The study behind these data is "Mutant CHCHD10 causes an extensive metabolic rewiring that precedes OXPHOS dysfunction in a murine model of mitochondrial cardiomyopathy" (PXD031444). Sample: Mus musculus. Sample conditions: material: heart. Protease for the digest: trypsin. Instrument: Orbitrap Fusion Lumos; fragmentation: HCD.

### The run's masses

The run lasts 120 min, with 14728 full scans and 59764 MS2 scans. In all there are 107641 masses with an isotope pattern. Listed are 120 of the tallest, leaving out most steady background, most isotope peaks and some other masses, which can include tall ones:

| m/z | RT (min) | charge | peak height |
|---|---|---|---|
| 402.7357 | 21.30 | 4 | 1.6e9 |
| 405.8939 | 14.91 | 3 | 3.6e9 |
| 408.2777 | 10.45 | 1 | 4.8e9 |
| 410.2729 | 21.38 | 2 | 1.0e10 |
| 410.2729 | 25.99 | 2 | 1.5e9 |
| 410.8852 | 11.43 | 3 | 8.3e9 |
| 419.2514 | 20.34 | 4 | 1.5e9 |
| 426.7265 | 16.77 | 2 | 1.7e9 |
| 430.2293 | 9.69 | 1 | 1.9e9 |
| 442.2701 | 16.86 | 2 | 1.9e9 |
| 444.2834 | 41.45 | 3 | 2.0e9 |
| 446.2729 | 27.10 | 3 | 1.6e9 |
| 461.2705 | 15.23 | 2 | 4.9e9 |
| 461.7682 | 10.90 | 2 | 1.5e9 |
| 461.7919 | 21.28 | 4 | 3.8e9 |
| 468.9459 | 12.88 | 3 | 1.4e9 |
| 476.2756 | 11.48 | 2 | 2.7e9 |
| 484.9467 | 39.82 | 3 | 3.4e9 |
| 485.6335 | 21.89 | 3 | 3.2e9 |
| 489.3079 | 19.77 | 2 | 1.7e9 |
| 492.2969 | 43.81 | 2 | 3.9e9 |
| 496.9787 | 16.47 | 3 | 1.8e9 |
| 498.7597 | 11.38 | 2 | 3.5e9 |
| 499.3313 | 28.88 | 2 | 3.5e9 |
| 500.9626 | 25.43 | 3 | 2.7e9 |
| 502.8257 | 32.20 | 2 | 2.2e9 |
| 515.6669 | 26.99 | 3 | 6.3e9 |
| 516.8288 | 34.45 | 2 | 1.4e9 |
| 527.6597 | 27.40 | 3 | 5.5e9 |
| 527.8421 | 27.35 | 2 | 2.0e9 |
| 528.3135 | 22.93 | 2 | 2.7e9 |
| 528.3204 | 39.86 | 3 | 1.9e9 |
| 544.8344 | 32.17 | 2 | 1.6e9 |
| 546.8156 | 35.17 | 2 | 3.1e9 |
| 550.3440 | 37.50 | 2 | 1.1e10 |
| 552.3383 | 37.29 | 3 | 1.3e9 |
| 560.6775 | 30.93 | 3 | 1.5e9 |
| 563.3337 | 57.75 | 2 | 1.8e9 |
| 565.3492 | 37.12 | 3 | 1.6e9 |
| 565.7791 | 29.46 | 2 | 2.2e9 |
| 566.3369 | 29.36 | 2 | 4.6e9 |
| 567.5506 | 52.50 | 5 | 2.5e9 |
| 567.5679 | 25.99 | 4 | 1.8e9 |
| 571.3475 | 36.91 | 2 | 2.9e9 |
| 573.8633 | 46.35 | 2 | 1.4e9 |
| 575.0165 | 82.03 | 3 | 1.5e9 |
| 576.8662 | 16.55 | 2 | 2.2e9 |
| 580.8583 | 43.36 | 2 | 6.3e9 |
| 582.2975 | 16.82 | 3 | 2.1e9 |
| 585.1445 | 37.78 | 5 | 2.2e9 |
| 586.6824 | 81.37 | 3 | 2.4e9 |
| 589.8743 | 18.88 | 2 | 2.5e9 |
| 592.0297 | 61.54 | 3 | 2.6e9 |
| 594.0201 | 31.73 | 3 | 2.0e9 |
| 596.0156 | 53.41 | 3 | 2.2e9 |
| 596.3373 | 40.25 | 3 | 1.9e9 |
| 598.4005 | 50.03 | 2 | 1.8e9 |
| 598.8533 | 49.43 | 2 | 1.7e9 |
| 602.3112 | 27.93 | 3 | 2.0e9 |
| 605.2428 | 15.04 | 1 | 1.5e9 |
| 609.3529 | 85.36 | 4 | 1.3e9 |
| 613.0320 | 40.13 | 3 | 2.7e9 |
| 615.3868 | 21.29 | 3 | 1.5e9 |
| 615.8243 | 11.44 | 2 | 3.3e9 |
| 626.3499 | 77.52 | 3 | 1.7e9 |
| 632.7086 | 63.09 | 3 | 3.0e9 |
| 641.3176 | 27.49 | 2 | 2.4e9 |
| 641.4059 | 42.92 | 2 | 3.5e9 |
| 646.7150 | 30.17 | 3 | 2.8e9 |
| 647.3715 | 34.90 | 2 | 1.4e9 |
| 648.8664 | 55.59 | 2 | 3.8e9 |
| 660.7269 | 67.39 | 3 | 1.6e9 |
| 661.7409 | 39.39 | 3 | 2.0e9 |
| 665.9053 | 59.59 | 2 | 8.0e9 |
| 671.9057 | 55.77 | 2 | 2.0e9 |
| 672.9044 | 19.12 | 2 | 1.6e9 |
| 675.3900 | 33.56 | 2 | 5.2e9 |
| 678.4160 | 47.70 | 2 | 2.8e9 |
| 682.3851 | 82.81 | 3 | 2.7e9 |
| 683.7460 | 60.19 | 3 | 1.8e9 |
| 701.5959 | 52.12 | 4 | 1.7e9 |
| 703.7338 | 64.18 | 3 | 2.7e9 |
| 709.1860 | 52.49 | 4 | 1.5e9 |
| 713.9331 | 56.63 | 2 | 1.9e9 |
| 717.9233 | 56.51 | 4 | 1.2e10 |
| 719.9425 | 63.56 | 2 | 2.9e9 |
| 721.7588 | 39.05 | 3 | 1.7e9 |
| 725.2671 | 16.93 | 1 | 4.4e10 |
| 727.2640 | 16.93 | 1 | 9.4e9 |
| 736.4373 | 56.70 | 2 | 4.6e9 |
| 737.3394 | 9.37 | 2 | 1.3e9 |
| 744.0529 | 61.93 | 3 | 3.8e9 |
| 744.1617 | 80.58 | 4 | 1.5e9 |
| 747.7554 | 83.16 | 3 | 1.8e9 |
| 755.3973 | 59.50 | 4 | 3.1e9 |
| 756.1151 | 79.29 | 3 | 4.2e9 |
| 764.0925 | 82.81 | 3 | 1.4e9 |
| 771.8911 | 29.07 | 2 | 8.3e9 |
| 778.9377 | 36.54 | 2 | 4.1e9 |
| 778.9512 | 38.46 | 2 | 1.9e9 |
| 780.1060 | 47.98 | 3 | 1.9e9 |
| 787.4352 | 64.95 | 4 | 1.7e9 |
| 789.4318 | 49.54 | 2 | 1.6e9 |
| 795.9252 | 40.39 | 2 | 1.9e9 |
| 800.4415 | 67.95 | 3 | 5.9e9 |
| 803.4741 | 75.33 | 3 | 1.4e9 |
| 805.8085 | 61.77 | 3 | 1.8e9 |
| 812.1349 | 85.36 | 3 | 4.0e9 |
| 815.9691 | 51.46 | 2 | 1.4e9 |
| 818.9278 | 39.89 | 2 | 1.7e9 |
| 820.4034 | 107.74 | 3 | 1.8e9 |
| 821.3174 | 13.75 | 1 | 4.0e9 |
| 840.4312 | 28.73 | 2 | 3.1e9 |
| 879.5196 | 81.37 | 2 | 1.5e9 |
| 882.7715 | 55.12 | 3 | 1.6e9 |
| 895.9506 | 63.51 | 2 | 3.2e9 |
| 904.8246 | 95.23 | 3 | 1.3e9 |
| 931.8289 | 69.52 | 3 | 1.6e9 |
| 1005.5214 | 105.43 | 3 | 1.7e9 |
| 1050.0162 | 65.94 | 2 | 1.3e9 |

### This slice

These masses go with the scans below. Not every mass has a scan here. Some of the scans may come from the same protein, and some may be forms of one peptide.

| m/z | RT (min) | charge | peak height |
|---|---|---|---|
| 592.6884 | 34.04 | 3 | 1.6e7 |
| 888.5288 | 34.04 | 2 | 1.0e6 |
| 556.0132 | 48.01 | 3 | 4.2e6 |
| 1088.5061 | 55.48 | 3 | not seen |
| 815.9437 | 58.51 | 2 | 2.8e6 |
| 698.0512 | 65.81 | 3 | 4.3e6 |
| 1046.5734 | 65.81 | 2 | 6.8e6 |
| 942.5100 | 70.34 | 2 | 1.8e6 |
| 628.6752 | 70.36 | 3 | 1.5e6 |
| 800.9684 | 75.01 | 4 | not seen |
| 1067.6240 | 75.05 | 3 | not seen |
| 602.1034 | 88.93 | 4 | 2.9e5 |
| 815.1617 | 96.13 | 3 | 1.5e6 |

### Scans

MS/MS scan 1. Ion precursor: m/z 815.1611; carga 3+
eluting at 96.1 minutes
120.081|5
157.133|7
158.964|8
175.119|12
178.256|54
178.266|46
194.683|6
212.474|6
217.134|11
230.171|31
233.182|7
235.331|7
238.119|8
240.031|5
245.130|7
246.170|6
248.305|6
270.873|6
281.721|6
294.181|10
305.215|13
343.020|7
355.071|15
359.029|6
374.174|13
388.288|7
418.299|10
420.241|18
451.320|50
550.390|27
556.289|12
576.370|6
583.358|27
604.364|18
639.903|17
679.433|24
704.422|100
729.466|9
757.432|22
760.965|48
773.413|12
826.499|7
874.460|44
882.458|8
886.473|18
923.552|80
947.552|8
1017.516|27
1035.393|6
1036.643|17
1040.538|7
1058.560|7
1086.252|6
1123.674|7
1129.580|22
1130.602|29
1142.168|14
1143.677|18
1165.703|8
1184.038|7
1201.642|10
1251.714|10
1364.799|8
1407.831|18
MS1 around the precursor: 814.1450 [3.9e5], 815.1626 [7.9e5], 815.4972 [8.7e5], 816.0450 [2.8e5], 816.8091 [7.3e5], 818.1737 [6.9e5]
What each peak is: 451.320 is y1, 550.390 is y2, 679.433 is y3, 826.499 is y4, 923.552 is y5, 1036.643 is y6, 420.241 is b1, 604.364 is b3, 1165.703 is b5, 583.358 is b5^2, 639.903 is b6^2, 1407.831 is b7, 704.422 is b7^2, 760.965 is b8^2, 947.552 is b11^2, 576.370 is a3, 217.134 is internal-PF-CO, 245.130 is internal-PF, 374.174 is internal-PFE, 120.081 is imm(F), 305.215 is intact tag
Top hit: (+304.21)-DALK(+304.21)ELELPFEVK(+304.21)
Estimated confidence: 0.99
Protein: Vacuolar protein sorting 13D (Vps13d, B1ART2)

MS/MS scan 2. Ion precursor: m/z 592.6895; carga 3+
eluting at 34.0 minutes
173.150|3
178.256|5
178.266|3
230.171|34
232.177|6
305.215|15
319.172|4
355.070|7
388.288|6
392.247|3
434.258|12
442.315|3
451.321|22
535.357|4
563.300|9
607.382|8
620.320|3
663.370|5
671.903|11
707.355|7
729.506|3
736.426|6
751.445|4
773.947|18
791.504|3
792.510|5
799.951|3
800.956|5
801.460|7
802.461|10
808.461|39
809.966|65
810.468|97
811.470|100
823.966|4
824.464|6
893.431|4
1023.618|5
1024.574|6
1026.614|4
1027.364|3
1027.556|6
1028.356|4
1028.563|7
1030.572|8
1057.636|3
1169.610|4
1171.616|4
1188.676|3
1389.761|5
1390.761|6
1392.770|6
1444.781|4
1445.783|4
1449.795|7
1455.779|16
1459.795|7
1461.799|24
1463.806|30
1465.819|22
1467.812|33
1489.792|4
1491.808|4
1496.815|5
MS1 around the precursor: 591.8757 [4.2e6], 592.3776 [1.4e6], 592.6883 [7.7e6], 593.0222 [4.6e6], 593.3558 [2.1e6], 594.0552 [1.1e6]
What each peak is: 451.321 is y1, 442.315 is y2^2, 535.357 is y3^2, 607.382 is y5^2, 671.903 is y6^2, 434.258 is b1, 563.300 is b2, 620.320 is b3, 707.355 is b4, 893.431 is b5, 663.370 is b6^2, 305.215 is intact tag
Top hit: (+304.21)-EEGSWK(+304.21)K(+304.21)
Estimated confidence: 0.90
Protein: Sodium/potassium-transporting ATPase subunit beta-1 (Atp1b1, P14094)

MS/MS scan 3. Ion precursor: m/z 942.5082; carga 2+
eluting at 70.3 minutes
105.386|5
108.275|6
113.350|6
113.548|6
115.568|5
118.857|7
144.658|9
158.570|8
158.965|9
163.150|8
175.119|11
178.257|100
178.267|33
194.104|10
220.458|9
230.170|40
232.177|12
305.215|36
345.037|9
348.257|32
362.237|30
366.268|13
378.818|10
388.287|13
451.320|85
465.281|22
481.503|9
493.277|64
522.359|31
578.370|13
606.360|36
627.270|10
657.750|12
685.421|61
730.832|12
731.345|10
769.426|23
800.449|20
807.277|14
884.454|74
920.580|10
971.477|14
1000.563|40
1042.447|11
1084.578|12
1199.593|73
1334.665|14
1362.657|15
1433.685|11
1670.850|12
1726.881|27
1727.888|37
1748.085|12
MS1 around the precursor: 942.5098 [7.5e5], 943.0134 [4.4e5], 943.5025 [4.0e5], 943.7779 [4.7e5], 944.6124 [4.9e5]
What each peak is: 451.320 is y1, 522.359 is y2, 685.421 is y3, 800.449 is y4, 1000.563 is y6, 362.237 is b1, 493.277 is b2, 606.360 is b3, 769.426 is b4, 884.454 is b5, 971.477 is b6, 1084.578 is b7, 1199.593 is b8, 1362.657 is b9, 1433.685 is b10, 465.281 is a2, 578.370 is a3, 1334.665 is a9, 305.215 is intact tag
Top hit: (+304.21)-GMIYDSLDYAK(+304.21)
Estimated confidence: 0.99
Protein: Small ribosomal subunit protein eS24 (Rps24, P62849)

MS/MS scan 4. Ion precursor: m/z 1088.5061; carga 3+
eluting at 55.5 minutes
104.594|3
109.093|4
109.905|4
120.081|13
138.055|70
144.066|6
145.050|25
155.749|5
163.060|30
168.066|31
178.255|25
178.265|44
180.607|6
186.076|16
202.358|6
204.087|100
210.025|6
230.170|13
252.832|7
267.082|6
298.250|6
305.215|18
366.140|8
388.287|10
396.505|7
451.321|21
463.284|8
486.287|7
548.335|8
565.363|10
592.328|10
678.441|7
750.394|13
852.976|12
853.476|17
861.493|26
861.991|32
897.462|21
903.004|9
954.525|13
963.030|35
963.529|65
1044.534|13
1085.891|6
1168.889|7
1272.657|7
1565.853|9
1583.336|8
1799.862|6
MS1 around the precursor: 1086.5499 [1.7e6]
What each peak is: 451.321 is y1, 565.363 is y2, 678.441 is y3, 463.284 is b2, 592.328 is b3, 750.394 is b5, 897.462 is b6, 1044.534 is b7, 548.335 is y2-NH3, 138.055 is ox HexNAc fragment, 144.066 is ox HexNAc fragment, 168.066 is ox HexNAc-2H2O, 186.076 is ox HexNAc-H2O, 204.087 is ox HexNAc, 366.140 is ox HexHexNAc, 861.493 is Y0^2, 963.030 is Y1^2, 120.081 is imm(F), 305.215 is intact tag, 861.991 is Y0^2 M+1, 963.529 is Y1^2 M+1
Top hit: (+304.21)-SAEGTFFIN(+1540.53)K(+304.21) isolated at M+1
Estimated confidence: 0.90
Protein: Beta-hexosaminidase subunit alpha (Hexa, P29416)

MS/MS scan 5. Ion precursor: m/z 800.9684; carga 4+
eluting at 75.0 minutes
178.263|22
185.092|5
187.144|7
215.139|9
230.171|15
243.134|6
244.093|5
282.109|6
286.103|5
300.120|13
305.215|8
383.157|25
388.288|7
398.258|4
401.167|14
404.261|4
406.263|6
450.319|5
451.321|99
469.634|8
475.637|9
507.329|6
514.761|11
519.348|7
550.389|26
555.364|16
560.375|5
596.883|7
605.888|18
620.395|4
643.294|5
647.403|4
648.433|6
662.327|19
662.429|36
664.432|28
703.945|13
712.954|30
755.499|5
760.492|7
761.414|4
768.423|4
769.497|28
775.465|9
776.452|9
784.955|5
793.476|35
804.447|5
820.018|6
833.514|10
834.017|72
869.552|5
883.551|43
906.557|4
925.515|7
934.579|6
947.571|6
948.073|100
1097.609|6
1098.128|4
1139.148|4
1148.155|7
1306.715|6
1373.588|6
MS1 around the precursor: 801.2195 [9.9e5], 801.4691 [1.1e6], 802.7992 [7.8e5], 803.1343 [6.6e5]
What each peak is: 451.321 is y1, 550.389 is y2, 664.432 is y3, 793.476 is y4, 906.557 is y5, 1306.715 is y9, 406.263 is b1, 519.348 is b2, 620.395 is b3, 555.364 is b5^2, 605.888 is b6^2, 662.429 is b7^2, 712.954 is b8^2, 769.497 is b9^2, 834.017 is b10^2, 883.551 is b11^2, 948.073 is b12^2, 1148.155 is b16^2, 647.403 is y3-NH3, 775.465 is y4-H2O, 776.452 is y4-NH3, 596.883 is b6-H2O^2, 703.945 is b8-H2O^2, 760.492 is b9-H2O^2, 1139.148 is b16-H2O^2, 185.092 is internal-PS, 187.144 is internal-LT-CO, 215.139 is internal-LT, 243.134 is internal-LE, 244.093 is internal-EN, 282.109 is internal-PSD-H2O, 300.120 is internal-PSD, 401.167 is internal-PSDT, 643.294 is internal-PSDTIE, 305.215 is intact tag
Top hit: (+304.21)-TLTGK(+304.21)TITLEVEPSDTIENVK(+304.21)
Estimated confidence: 0.99
Protein: Ubiquitin-ribosomal protein eS31 fusion protein (Rps27a, P62983) (or a close relative)

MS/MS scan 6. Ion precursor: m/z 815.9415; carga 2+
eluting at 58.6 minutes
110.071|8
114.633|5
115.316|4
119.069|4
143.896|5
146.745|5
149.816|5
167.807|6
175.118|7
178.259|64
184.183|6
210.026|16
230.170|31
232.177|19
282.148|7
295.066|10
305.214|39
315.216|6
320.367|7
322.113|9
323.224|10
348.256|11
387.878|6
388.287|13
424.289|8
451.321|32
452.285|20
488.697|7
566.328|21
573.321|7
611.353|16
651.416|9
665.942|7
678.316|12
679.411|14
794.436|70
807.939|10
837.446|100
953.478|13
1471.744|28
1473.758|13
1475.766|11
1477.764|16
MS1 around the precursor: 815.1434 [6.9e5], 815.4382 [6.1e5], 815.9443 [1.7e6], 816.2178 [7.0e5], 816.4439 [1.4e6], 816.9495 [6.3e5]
What each peak is: 451.321 is y1, 611.353 is y2, 837.446 is y4, 452.285 is b1, 566.328 is b2, 679.411 is b3, 794.436 is b4, 424.289 is a1, 651.416 is a3, 305.214 is intact tag
Top hit: (+304.21)-FNLDPEC(+57.02)K(+304.21)
Estimated confidence: 0.99
Protein: ATP-binding cassette sub-family C member 9 (Abcc9, P70170)

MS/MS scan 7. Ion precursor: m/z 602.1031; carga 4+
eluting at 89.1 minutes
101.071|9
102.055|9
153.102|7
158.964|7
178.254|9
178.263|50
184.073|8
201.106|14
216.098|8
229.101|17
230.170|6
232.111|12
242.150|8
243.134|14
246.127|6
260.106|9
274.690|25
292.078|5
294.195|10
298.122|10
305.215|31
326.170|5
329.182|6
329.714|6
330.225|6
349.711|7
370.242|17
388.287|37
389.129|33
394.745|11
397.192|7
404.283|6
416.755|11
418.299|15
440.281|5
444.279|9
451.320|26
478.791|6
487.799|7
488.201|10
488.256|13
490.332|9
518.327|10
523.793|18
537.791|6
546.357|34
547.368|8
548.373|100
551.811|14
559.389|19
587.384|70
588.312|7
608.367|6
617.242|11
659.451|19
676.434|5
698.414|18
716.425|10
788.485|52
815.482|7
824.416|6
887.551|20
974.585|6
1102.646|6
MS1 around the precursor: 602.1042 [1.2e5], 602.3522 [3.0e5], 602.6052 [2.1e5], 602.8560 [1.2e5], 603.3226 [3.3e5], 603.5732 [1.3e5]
What each peak is: 451.320 is y1, 548.373 is y2, 274.690 is y2^2, 676.434 is y3, 418.299 is b1, 546.357 is b2, 788.485 is b4, 887.551 is b5, 974.585 is b6, 1102.646 is b7, 329.182 is internal-SQL, 101.071 is imm(Q), 102.055 is imm(E), 305.215 is intact tag
Top hit: (+304.21)-LQLEVSQLEGSLQQPK(+304.21)
Estimated confidence: 0.99
Protein: Nonsense-mediated mRNA decay factor SMG5 (Smg5, Q6ZPY2)

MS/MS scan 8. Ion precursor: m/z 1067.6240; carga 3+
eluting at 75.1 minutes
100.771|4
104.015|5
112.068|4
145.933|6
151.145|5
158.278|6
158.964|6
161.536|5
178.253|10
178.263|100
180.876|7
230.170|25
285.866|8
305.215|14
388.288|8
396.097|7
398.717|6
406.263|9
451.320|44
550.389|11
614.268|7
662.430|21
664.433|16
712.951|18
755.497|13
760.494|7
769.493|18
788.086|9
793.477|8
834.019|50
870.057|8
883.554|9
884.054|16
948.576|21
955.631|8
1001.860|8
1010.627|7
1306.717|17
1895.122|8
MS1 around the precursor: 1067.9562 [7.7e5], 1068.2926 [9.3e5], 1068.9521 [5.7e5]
Same neutral mass as scan 5, at another charge and at about the same time. Shared peaks include scan 5's b9^2, b10^2, b11^2, y1, y2, y3, y4 and y9.
What each peak is: 451.320 is y1, 550.389 is y2, 664.433 is y3, 793.477 is y4, 1306.717 is y9, 406.263 is b1, 662.430 is b7^2, 712.951 is b8^2, 769.493 is b9^2, 834.019 is b10^2, 883.554 is b11^2, 1895.122 is b12, 760.494 is b9-H2O^2, 305.215 is intact tag, 884.054 is b11^2 M+1
Top hit: (+304.21)-TLTGK(+304.21)TITLEVEPSDTIENVK(+304.21)
Estimated confidence: 0.99
Protein: Ubiquitin-ribosomal protein eS31 fusion protein (Rps27a, P62983) (or a close relative)

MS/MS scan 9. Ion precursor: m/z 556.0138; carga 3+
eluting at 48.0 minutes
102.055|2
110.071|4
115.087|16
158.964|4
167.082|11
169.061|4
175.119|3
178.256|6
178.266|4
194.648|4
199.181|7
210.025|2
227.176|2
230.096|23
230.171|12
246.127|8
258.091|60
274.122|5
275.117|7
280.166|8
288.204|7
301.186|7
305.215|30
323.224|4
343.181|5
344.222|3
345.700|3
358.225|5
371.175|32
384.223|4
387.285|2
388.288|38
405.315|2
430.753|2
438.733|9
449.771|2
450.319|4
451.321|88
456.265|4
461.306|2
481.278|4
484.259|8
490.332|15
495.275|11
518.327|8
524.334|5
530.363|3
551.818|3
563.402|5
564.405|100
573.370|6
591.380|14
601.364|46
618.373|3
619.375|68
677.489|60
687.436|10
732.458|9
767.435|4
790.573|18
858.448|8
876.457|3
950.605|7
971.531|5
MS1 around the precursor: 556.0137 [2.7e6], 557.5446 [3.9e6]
What each peak is: 451.321 is y1, 564.405 is y2, 677.489 is y3, 790.573 is y4, 950.605 is y5, 524.334 is y6^2, 619.375 is b3, 876.457 is b5, 438.733 is b5^2, 495.275 is b6^2, 551.818 is b7^2, 169.061 is b2-H2O, 601.364 is b3-H2O, 301.186 is b3-H2O^2, 858.448 is b5-H2O, 971.531 is b6-H2O, 102.055 is a1, 591.380 is a3, 199.181 is internal-II-CO, 227.176 is internal-II, 230.096 is internal-PC(+57.02)-CO, 246.127 is internal-C(+57.02)I-CO, 258.091 is internal-PC(+57.02), 274.122 is internal-C(+57.02)I, 371.175 is internal-PC(+57.02)I, 484.259 is internal-PC(+57.02)II, 490.332 is internal-GK(+304.21), 530.363 is internal-K(+304.21)P, 305.215 is intact tag
Top hit: EGK(+304.21)PC(+57.02)IIIK(+304.21)
Estimated confidence: 0.99
Protein: Sodium/potassium-transporting ATPase subunit beta-1 (Atp1b1, P14094)

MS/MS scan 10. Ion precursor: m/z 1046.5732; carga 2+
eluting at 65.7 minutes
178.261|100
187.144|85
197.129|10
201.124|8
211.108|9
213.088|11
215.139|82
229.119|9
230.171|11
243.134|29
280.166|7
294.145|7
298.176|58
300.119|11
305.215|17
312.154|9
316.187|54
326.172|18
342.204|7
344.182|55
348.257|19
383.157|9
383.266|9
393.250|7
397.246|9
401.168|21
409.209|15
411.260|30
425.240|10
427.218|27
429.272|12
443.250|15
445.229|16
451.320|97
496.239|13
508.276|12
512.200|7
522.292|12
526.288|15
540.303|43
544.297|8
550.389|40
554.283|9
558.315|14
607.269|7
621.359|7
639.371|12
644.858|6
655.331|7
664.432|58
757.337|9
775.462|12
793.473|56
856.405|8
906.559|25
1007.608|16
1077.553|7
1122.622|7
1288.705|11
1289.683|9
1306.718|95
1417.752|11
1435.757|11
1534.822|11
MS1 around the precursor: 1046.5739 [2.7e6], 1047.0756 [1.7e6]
Against scan 5, this peptide measures about 1108.71 Da lighter. Shared peaks include scan 5's y1, y2, y3, y4, y5 and y9.
What each peak is: 451.320 is y1, 550.389 is y2, 664.432 is y3, 793.473 is y4, 906.559 is y5, 1007.608 is y6, 1306.718 is y9, 1435.757 is y10, 1534.822 is y11, 215.139 is b2, 316.187 is b3, 429.272 is b4, 558.315 is b5, 775.462 is y4-H2O, 1288.705 is y9-H2O, 1289.683 is y9-NH3, 644.858 is y9-H2O^2, 1417.752 is y10-H2O, 197.129 is b2-H2O, 298.176 is b3-H2O, 411.260 is b4-H2O, 540.303 is b5-H2O, 639.371 is b6-H2O, 187.144 is a2, 201.124 is internal-EV-CO, 211.108 is internal-EV-H2O, 229.119 is internal-EV, 243.134 is internal-LE, 300.119 is internal-PSD, 326.172 is internal-VEP, 342.204 is internal-LEV, 344.182 is internal-TLE, 401.168 is internal-PSDT, 443.250 is internal-TLEV, 305.215 is intact tag
Top hit: TITLEVEPSDTIENVK(+304.21)
Estimated confidence: 0.99
Protein: Ubiquitin-ribosomal protein eS31 fusion protein (Rps27a, P62983) (or a close relative)

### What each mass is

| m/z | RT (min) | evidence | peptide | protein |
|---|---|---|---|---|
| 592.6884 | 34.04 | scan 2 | (+304.21)-EEGSWK(+304.21)K(+304.21) | Atp1b1 |
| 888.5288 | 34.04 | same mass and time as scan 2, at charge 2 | (+304.21)-EEGSWK(+304.21)K(+304.21) | Atp1b1 |
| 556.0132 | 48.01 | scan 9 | EGK(+304.21)PC(+57.02)IIIK(+304.21) | Atp1b1 |
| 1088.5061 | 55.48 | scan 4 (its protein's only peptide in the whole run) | (+304.21)-SAEGTFFIN(+1540.53)K(+304.21) isolated at M+1 | Hexa (rests on one peptide) |
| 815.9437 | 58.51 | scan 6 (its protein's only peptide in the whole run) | (+304.21)-FNLDPEC(+57.02)K(+304.21) | Abcc9 (rests on one peptide) |
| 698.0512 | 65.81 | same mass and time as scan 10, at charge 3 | TITLEVEPSDTIENVK(+304.21) | Rps27a (or a close relative) |
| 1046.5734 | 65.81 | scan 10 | TITLEVEPSDTIENVK(+304.21) | Rps27a (or a close relative) |
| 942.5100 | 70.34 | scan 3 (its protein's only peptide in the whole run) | (+304.21)-GMIYDSLDYAK(+304.21) | Rps24 (rests on one peptide) |
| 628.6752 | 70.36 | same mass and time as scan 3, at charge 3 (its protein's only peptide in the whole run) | (+304.21)-GMIYDSLDYAK(+304.21) | Rps24 (rests on one peptide) |
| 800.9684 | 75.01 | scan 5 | (+304.21)-TLTGK(+304.21)TITLEVEPSDTIENVK(+304.21) | Rps27a (or a close relative) |
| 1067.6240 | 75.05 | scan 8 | (+304.21)-TLTGK(+304.21)TITLEVEPSDTIENVK(+304.21) | Rps27a (or a close relative) |
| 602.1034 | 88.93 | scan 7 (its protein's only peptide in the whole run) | (+304.21)-LQLEVSQLEGSLQQPK(+304.21) | Smg5 (rests on one peptide) |
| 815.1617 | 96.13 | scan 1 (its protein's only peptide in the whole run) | (+304.21)-DALK(+304.21)ELELPFEVK(+304.21) | Vps13d (rests on one peptide) |

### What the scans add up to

- Scans 2 and 9: 2 peptides of Sodium/potassium-transporting ATPase subunit beta-1 (Atp1b1, P14094). These scans cover residues 8-14 and 171-179 of its 304 residues.
- Scans 5, 8 and 10: 2 peptides of Ubiquitin-ribosomal protein eS31 fusion protein (Rps27a, P62983). These scans cover residues 7-27 of its 156 residues. Each could also come from a close relative.